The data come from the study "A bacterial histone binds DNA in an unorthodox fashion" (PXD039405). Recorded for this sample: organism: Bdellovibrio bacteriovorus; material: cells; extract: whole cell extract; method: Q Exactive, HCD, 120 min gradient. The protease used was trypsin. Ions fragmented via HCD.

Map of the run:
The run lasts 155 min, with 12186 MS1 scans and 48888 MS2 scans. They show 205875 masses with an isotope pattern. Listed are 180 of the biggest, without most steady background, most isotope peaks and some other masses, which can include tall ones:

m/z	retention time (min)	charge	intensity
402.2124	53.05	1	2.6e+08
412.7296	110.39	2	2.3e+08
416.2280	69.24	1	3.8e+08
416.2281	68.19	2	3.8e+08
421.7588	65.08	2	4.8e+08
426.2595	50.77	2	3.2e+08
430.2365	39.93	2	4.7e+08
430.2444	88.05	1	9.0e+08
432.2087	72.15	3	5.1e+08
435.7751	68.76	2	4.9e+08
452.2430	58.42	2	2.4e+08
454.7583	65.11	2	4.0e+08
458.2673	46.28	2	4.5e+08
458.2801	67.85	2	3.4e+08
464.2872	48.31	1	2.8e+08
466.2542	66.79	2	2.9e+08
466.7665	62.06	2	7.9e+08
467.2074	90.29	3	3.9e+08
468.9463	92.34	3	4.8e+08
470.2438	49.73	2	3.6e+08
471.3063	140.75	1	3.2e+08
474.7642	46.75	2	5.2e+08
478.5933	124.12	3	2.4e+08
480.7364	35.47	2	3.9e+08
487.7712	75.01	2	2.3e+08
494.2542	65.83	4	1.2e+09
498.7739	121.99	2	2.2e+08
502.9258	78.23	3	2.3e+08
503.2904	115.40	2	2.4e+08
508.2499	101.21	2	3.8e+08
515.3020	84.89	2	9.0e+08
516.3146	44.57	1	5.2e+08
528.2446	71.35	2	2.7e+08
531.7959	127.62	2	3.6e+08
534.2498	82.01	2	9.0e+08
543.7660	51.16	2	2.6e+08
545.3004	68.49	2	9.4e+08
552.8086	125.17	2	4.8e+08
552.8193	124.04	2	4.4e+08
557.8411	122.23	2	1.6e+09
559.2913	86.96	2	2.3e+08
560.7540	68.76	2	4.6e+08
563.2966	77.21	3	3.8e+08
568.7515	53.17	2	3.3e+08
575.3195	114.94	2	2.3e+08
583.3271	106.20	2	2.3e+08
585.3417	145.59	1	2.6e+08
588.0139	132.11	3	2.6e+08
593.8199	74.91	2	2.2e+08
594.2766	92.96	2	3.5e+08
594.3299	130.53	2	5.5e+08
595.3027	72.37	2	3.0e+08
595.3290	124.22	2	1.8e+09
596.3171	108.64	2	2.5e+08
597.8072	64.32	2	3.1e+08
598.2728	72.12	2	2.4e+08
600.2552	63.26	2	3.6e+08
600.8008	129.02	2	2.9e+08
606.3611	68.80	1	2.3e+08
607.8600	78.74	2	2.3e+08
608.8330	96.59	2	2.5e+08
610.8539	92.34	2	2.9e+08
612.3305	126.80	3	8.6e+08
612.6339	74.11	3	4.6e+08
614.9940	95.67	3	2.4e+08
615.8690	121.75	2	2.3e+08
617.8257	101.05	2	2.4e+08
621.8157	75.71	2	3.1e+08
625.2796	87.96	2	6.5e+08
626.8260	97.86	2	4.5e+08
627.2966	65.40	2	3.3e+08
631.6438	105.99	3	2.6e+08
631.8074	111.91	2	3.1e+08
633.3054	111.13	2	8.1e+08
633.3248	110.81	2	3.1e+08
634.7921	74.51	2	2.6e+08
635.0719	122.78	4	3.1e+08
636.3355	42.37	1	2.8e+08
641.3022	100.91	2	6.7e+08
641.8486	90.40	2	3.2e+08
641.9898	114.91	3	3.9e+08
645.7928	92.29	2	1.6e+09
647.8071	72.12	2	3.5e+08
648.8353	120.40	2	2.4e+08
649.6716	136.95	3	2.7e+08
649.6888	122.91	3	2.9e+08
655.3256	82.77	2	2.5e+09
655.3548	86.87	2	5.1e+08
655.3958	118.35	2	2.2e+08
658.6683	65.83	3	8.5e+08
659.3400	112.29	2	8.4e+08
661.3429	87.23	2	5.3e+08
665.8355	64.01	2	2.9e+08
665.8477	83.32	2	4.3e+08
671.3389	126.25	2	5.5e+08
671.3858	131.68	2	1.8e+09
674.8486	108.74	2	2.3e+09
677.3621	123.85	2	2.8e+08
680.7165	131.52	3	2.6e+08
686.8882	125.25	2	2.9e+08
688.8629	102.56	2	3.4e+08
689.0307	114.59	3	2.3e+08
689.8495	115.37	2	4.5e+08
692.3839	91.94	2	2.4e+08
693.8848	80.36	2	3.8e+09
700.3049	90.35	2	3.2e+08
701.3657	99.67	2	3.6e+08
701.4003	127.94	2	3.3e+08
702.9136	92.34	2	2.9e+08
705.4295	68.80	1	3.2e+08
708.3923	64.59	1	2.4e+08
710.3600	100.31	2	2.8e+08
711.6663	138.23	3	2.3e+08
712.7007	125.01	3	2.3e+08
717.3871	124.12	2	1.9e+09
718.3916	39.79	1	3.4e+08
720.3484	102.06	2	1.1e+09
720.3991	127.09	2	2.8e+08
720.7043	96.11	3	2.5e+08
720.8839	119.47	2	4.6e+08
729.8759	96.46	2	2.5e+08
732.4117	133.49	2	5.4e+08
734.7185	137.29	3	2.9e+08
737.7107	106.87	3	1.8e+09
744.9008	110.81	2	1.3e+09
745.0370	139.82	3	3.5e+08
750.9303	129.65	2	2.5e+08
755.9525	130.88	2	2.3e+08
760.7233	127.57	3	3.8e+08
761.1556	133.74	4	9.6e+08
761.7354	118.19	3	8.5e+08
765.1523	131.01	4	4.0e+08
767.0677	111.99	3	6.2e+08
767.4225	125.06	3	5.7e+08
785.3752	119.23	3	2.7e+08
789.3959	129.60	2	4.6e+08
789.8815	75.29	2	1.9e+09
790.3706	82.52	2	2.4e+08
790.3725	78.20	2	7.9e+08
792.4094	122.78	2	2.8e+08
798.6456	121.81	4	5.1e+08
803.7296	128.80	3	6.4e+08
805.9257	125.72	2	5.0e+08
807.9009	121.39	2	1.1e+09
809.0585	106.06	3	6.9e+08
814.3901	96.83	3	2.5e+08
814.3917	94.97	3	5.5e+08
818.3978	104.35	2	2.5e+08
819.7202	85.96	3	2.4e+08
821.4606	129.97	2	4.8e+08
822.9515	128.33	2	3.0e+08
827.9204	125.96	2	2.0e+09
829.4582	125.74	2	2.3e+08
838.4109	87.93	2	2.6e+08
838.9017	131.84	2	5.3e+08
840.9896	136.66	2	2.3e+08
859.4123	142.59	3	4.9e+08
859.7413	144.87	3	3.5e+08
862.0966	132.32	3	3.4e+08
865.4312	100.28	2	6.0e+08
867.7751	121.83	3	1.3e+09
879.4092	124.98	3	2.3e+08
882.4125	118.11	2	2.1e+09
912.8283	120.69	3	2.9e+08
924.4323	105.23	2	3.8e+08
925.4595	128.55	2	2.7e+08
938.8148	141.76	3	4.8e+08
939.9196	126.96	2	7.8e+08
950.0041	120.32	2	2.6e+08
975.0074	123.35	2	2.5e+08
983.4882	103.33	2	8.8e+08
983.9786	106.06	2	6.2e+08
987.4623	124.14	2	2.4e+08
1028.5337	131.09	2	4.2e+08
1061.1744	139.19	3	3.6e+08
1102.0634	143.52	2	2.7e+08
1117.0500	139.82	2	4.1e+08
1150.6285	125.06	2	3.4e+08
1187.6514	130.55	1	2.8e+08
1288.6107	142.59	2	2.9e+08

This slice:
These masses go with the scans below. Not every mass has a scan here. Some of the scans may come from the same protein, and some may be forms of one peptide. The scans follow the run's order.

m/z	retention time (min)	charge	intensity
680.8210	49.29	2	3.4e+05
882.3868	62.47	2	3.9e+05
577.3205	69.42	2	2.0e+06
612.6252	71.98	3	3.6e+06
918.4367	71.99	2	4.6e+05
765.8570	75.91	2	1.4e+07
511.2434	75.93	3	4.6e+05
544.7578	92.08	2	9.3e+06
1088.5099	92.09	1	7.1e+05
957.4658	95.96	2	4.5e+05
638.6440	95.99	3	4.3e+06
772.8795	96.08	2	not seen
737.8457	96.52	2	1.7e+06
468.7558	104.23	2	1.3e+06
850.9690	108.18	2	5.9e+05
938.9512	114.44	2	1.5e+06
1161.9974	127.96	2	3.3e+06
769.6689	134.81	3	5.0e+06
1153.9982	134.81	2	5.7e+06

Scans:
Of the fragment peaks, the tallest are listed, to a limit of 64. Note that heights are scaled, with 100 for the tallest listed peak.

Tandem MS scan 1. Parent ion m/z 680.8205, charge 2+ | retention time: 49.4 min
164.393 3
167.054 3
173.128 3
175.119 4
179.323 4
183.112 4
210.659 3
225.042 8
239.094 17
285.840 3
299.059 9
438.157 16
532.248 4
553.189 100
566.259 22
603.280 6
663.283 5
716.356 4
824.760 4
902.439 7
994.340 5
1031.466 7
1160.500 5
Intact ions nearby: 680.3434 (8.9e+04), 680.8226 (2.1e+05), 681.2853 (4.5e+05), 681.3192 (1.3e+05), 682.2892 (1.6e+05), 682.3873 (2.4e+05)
Match: VTEEGELANENR
Probability correct: 99%
Alternatives: nothing close
Labelled peaks:
173.128	a2
175.119	y1
183.112	b2-H2O
532.248	y4
603.280	y5
716.356	y6
902.439	y8
1031.466	y9
1160.500	y10

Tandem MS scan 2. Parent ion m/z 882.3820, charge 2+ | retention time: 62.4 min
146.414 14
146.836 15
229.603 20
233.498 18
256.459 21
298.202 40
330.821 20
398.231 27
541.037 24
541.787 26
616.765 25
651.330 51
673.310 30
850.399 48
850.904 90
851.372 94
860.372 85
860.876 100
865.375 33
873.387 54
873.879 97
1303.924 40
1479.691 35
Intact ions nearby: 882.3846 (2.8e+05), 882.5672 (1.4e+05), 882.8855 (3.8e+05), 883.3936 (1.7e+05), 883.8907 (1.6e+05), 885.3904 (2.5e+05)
Match: not identified

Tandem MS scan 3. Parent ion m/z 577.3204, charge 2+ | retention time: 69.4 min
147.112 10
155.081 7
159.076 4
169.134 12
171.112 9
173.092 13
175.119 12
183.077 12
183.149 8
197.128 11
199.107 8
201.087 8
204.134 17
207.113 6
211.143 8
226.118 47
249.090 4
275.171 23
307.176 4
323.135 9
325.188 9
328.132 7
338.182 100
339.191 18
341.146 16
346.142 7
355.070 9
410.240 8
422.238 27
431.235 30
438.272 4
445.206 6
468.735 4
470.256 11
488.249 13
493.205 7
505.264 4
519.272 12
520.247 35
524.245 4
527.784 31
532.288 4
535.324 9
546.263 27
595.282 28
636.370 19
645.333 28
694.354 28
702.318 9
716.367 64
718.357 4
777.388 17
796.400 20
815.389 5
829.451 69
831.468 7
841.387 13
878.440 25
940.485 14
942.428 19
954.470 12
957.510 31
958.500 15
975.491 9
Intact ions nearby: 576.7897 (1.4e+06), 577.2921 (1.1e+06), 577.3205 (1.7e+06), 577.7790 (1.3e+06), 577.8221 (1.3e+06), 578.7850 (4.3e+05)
Match: VPQLAVDAQGR
Probability correct: 99%
Alternatives: nothing close
Labelled peaks:
169.134	a2
175.119	y1
197.128	b2
307.176	b3-H2O
325.188	b3
410.240	int(PQLA)
431.235	y4
438.272	b4
470.256	y9-H2O++
519.272	y10-NH3++
527.784	y10++
546.263	y5
645.333	y6
716.367	y7
829.451	y8
940.485	y9-NH3
957.510	y9
Probable second peptide in the scan: EAGTC(cam)TIFAGK [z=2] - y1 147.112, b2 201.087, y2 204.134, y3 275.171, y4 422.238, y5 535.324, y6 636.370, y7 796.400, y9 954.470

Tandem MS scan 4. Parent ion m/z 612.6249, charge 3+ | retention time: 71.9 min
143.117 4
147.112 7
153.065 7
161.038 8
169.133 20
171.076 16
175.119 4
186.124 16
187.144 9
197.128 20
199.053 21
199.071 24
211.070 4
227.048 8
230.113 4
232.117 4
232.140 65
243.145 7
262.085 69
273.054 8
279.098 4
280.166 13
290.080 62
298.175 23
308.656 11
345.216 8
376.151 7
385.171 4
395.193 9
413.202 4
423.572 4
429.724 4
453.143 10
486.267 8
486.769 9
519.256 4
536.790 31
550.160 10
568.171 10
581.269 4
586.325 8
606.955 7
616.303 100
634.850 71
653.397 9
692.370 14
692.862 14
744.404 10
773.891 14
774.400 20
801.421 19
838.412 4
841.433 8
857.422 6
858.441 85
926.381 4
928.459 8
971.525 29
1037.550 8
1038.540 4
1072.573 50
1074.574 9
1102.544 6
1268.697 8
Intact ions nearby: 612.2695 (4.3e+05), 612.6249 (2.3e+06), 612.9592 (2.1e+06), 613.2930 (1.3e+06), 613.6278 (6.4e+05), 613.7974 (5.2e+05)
Match: C(cam)EYDPVTLGGKPTADGR
Probability correct: 99%
Alternatives: nothing close
Labelled peaks:
169.133	int(PV-CO)
175.119	y1
186.124	int(GK)
197.128	int(PV)
232.140	y2
243.145	int(GGK)
262.085	a2
279.098	int(YD)
280.166	int(PVT-H2O)
290.080	b2
298.175	int(PVT)
308.656	y6++
376.151	int(YDP)
385.171	int(PTAD)
413.202	int(DPVT)
429.724	y9++
453.143	b3
486.267	y10++
486.769	y10++ isotope
519.256	y5
536.790	y11++
550.160	b4-H2O
568.171	b4
586.325	y12++
616.303	y6
634.850	y13++
692.370	y14++
744.404	y7
773.891	y15++
801.421	y8
838.412	y16++
858.441	y9
971.525	y10
1072.573	y11
1268.697	y13

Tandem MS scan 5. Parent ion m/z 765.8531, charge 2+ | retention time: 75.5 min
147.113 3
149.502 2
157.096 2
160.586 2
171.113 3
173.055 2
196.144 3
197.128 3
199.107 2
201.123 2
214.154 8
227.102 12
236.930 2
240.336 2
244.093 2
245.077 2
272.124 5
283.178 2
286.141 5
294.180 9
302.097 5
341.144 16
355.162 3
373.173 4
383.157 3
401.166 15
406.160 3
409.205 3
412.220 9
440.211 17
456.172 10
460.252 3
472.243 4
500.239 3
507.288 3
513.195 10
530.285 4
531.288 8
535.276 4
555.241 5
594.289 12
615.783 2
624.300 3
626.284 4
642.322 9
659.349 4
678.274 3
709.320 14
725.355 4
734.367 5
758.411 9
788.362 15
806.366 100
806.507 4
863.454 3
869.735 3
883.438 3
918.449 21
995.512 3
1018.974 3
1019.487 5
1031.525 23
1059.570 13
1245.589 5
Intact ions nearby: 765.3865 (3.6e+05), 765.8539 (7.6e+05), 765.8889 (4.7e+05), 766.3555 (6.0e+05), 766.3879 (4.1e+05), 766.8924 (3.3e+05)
Match: VADPENVPDGQDFK
Probability correct: 90%
Alternatives: nothing close
Labelled peaks:
147.113	y1
171.113	b2
286.141	b3
294.180	y2
341.144	int(PEN)
409.205	y3
456.172	int(DPEN)
513.195	int(PDGQD)
594.289	y5
626.284	b6
709.320	y6
725.355	b7
788.362	y7-H2O
806.366	y7
1019.487	y9
1245.589	y11

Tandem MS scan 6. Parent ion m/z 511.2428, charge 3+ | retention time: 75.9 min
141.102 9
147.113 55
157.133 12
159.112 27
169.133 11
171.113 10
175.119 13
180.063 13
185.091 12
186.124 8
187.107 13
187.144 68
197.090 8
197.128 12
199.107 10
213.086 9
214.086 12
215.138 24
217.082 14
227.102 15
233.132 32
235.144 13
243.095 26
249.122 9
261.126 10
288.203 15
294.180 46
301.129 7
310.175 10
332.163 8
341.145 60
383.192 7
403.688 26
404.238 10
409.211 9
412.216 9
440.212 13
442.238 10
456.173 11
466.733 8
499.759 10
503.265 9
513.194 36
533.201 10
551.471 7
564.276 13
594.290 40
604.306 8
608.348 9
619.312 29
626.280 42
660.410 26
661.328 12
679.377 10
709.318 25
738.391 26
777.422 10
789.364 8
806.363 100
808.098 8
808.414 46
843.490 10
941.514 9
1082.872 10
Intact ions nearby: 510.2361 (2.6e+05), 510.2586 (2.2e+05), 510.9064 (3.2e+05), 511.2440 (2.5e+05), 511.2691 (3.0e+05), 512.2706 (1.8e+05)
Match: VADPENVPDGQDFK picked at isotope +1
Probability correct: 99%
Alternatives: nothing close
Labelled peaks:
147.113	y1
171.113	b2
294.180	y2
341.145	int(PEN)
383.192	b4
403.688	y7++
409.211	y3
440.212	int(PENV)
456.173	int(DPEN)
513.194	int(PDGQD)
594.290	y5
626.280	b6
709.318	y6
806.363	y7

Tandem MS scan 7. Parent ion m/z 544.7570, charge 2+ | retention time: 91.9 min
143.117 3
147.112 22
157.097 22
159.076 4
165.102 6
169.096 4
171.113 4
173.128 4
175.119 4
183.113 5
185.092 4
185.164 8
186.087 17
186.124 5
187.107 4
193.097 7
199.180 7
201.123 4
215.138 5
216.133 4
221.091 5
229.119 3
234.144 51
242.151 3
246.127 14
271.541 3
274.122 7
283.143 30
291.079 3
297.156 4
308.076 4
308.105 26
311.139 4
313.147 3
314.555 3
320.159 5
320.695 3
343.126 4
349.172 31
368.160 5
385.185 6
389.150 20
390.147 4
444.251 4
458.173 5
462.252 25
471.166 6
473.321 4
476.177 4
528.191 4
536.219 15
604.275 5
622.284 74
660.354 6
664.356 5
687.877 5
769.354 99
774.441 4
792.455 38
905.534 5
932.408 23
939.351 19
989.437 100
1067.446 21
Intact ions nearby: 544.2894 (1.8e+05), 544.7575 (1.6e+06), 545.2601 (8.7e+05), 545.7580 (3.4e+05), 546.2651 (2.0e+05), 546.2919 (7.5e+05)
Match: VGYFC(cam)LDSK
Probability correct: 99%
Alternatives: nothing close
Labelled peaks:
147.112	y1
157.097	b2
193.097	int(GY-CO)
201.123	int(LD-CO)
216.133	y2-H2O
221.091	int(GY)
229.119	int(LD)
234.144	y2
246.127	int(C(cam)L-CO)
274.122	int(C(cam)L)
283.143	int(YF-CO)
308.105	int(FC(cam))
311.139	int(YF)
320.159	b3
349.172	y3
368.160	int(GYF)
385.185	y6++
389.150	int(C(cam)LD)
462.252	y4
471.166	int(YFC(cam))
476.177	int(C(cam)LDS)
528.191	int(GYFC(cam))
536.219	int(FC(cam)LD)
604.275	y5-H2O
622.284	y5
769.354	y6
932.408	y7
989.437	y8

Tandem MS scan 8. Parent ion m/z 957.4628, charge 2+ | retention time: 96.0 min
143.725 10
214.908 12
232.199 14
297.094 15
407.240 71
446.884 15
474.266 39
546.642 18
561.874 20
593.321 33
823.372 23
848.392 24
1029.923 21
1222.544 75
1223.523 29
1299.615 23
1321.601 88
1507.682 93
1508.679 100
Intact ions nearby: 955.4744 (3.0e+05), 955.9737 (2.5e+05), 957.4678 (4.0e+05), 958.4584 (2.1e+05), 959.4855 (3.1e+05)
Match: GIVHWVSATDC(cam)VDAEVR
Probability correct: 90%
Alternatives: nothing close
Labelled peaks:
407.240	b4
474.266	y4
593.321	b5
848.392	y7
1222.544	y11
1321.601	y12
1507.682	y13
1508.679	y13 isotope

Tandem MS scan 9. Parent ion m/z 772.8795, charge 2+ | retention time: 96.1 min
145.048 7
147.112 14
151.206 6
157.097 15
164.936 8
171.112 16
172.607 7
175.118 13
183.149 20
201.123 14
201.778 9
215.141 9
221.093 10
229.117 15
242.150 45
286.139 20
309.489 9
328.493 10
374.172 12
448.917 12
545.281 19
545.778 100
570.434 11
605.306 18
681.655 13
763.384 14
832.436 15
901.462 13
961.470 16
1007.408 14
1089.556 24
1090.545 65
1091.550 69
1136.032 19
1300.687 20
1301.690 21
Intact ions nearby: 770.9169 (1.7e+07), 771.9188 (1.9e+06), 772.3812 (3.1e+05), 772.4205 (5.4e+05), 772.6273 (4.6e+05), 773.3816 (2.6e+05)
Match: none found

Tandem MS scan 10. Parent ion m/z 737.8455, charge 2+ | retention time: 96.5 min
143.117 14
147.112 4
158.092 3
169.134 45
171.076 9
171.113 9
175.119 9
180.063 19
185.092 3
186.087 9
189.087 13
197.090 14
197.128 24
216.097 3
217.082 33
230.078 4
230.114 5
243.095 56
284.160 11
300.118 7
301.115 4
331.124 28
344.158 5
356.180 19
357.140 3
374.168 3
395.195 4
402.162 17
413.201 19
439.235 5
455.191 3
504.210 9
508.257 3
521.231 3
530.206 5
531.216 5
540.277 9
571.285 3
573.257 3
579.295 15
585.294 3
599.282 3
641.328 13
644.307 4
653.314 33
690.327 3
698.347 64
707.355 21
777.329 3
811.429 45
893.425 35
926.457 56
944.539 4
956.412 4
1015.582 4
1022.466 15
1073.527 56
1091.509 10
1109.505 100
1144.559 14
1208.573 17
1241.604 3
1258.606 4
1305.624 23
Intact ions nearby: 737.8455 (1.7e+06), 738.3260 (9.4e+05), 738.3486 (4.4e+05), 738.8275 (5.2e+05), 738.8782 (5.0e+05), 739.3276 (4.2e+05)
Match: TDNAFDLGTTTYR
Probability correct: 99%
Alternatives: nothing close
Labelled peaks:
158.092	y1-NH3
175.119	y1
189.087	a2
217.082	b2
301.115	int(DNA)
331.124	b3
374.168	a4
402.162	b4
531.216	b5-H2O
540.277	y4
641.328	y5
698.347	y6
811.429	y7
926.457	y8
1073.527	y9
1144.559	y10
1258.606	y11

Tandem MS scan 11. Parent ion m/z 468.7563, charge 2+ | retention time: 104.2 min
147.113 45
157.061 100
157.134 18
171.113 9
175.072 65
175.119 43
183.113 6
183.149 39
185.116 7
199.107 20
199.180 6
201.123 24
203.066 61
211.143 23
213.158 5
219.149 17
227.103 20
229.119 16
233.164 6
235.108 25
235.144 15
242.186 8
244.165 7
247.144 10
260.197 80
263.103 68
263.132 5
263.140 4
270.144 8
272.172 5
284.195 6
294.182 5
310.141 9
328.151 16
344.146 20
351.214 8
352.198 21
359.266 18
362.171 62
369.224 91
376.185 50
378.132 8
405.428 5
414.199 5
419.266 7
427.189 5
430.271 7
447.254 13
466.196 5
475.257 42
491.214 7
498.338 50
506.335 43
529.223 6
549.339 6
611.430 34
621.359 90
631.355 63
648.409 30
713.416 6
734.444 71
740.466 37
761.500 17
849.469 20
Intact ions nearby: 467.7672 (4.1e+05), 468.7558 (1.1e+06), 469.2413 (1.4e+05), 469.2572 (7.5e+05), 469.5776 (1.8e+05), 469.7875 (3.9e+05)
Match: SDIDFVLK
Probability correct: 99%
Alternatives: nothing close
Labelled peaks:
147.113	y1
175.072	a2
203.066	b2
242.186	y2-H2O
260.197	y2
344.146	int(DID)
359.266	y3
362.171	int(DFV)
376.185	int(IDF)
475.257	int(IDFV)
491.214	int(DIDF)
506.335	y4
621.359	y5
734.444	y6
849.469	y7

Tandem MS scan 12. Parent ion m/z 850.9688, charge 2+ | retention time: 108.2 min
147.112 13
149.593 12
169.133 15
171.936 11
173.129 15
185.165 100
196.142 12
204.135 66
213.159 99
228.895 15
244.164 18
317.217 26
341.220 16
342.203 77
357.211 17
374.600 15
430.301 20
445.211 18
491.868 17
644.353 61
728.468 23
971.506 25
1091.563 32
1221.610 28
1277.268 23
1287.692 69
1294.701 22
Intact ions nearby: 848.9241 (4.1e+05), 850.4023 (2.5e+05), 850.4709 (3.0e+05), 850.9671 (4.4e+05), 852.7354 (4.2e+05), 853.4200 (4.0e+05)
Match: IVEAPVM(ox)TDGQLLIGK picked at isotope +1
Probability correct: 99%
Alternatives: nothing close
Labelled peaks:
147.112	y1
185.165	a2
204.135	y2
213.159	b2
317.217	y3
342.203	b3
430.301	y4
445.211	int(PVM(ox)T)
644.353	y12++
728.468	y7
1091.563	y10
1287.692	y12

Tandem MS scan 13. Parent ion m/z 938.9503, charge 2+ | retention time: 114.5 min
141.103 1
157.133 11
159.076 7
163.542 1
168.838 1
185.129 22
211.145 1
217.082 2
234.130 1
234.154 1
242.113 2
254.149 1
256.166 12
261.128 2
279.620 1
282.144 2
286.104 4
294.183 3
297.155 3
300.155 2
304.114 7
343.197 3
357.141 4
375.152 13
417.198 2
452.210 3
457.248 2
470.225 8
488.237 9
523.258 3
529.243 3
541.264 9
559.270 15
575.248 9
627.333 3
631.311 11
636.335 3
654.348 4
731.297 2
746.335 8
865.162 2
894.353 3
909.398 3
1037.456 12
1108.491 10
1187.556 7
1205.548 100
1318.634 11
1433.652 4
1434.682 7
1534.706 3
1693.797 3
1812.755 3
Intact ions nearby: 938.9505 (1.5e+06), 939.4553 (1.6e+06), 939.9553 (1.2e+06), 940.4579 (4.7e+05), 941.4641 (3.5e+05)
Match: ALASTDLPAGAYDSSYFK
Probability correct: 99%
Alternatives: nothing close
Labelled peaks:
157.133	a2
159.076	int(AS)
185.129	b2
211.145	int(LP)
217.082	int(TD)
256.166	b3
286.104	int(STD-H2O)
294.183	y2
297.155	int(PAGA)
304.114	int(STD)
343.197	b4
375.152	int(ASTD)
417.198	int(STDL)
457.248	y3
541.264	b6-H2O
559.270	b6
575.248	int(PAGAYD)
631.311	y5
654.348	b7-H2O
746.335	y6
909.398	y7
1037.456	y9
1108.491	y10
1205.548	y11
1318.634	y12
1433.652	y13
1534.706	y14

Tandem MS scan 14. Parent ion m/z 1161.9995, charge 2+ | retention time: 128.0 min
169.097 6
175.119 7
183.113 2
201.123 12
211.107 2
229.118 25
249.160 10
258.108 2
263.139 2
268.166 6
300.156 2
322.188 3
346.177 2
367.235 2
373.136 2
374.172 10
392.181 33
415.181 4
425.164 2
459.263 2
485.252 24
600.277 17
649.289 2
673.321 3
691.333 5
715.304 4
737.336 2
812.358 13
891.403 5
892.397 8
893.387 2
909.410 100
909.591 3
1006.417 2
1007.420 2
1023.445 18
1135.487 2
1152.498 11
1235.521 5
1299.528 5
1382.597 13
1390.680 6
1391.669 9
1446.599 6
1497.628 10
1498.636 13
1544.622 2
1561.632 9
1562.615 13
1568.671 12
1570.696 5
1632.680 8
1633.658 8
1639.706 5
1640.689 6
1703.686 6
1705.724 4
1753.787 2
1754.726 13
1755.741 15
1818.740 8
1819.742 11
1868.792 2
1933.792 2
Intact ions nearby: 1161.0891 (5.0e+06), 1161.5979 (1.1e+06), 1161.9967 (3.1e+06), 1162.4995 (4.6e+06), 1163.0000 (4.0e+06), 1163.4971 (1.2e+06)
Match: EVYIDAADFM(ox)ENPPDDYFR
Probability correct: 99%
Alternatives: nothing close
Labelled peaks:
175.119	y1
201.123	a2
211.107	b2-H2O
229.118	b2
258.108	int(DAA)
263.139	int(VY)
300.156	int(IDA)
322.188	y2
373.136	int(DAAD)
374.172	b3-H2O
392.181	b3
425.164	int(PPDD)
485.252	y3
600.277	y4
673.321	b6-H2O
691.333	b6
715.304	y5
812.358	y6
891.403	y7-H2O
909.410	y7
1006.417	y8-NH3
1007.420	y8-NH3 isotope
1023.445	y8
1152.498	y9
1299.528	y10
1382.597	y11-CH4SO
1446.599	y11
1497.628	y12-CH4SO
1498.636	y12-CH4SO isotope
1561.632	y12
1568.671	y13-CH4SO
1632.680	y13
1639.706	y14-CH4SO
1703.686	y14
1705.724	b15-H2O
1754.726	y15-CH4SO
1755.741	y15-CH4SO isotope
1818.740	y15
1819.742	y15 isotope

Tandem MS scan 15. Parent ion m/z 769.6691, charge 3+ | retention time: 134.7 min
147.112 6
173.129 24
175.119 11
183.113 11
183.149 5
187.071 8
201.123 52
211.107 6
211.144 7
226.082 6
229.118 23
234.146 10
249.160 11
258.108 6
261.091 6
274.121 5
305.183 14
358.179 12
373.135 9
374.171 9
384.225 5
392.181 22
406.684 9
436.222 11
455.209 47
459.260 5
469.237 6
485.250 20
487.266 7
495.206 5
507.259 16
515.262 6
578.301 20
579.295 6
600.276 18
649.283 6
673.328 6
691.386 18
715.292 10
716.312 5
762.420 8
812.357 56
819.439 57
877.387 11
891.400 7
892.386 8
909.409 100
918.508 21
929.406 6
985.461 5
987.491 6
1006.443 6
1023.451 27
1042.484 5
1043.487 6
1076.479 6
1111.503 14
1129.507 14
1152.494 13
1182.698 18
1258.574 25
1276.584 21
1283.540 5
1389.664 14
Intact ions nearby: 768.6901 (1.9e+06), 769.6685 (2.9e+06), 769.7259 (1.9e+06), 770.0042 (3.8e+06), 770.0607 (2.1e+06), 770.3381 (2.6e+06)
Compared with scan 14, this peptide measures about 16.00 Da lighter. Shared peaks include that scan's b3, y1, y3, y4, y6, y7, y8 and y9. Moved by the same mass: that scan's y10 to 1283.540.
Match: EVYIDAADFMENPPDDYFR
Probability correct: 99%
Alternatives: nothing close
Labelled peaks:
175.119	y1
187.071	int(DA)
201.123	a2
211.107	b2-H2O
229.118	b2
258.108	int(DAA)
261.091	int(ME)
373.135	int(DAAD)
374.171	b3-H2O
392.181	b3
406.684	y6++
455.209	y7++
485.250	y3
600.276	y4
812.357	y6
877.387	b8
891.400	y7-H2O
892.386	y7-NH3
909.409	y7
1006.443	b9-H2O
1023.451	y8
1152.494	y9
1283.540	y10
Probable second peptide in the scan: SLLFEEHEGSFLVGALAAMASK [z=3] - y1 147.112, y2 234.146, y3 305.183, y4 436.222, y5 507.259, y8 762.420, y9 819.439, y10 918.508, b8 985.461, b9 1042.484, b10 1129.507, b11 1276.584, b12 1389.664

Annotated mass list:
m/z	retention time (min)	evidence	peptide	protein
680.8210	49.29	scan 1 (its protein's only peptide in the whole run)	VTEEGELANENR	Porin (Q6MKM3) (rests on one peptide)
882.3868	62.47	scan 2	unassigned	-
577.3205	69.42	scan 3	VPQLAVDAQGR	Cell wall surface anchor family protein (Q6MPY4)
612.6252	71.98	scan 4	C(cam)EYDPVTLGGKPTADGR	glnS
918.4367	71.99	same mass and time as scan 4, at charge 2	C(cam)EYDPVTLGGKPTADGR	glnS
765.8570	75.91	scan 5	VADPENVPDGQDFK	glnS
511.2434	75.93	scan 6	VADPENVPDGQDFK picked at isotope +1	glnS
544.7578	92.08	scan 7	VGYFC(cam)LDSK	glnS
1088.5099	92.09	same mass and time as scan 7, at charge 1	VGYFC(cam)LDSK	glnS
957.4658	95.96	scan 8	GIVHWVSATDC(cam)VDAEVR	glnS
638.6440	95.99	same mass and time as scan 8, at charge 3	GIVHWVSATDC(cam)VDAEVR	glnS
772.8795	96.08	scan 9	unassigned	-
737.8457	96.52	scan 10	TDNAFDLGTTTYR	Cell wall surface anchor family protein (Q6MPY4)
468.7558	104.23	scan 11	SDIDFVLK	Cell wall surface anchor family protein (Q6MPY4)
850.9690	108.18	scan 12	IVEAPVM(ox)TDGQLLIGK picked at isotope +1	Cell wall surface anchor family protein (Q6MPY4)
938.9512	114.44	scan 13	ALASTDLPAGAYDSSYFK	Cell wall surface anchor family protein (Q6MPY4)
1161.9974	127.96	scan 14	EVYIDAADFM(ox)ENPPDDYFR	glnS
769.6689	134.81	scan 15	EVYIDAADFMENPPDDYFR	glnS
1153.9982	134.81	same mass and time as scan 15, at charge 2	EVYIDAADFMENPPDDYFR	glnS

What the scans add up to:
- Scans 3, 10, 11, 12 and 13: 5 peptides of Cell wall surface anchor family protein (Bd0704, Q6MPY4). These scans cover residues 219-226, 433-448, 522-532, 677-694 and 1204-1216 of its 1365 residues.
- Scans 4, 5, 6, 7, 8, 14 and 15: 5 peptides of Glutamine--tRNA ligase (glnS, Q6MN89). These scans cover residues 395-413, 446-462, 466-482, 490-503 and 537-545 of its 564 residues.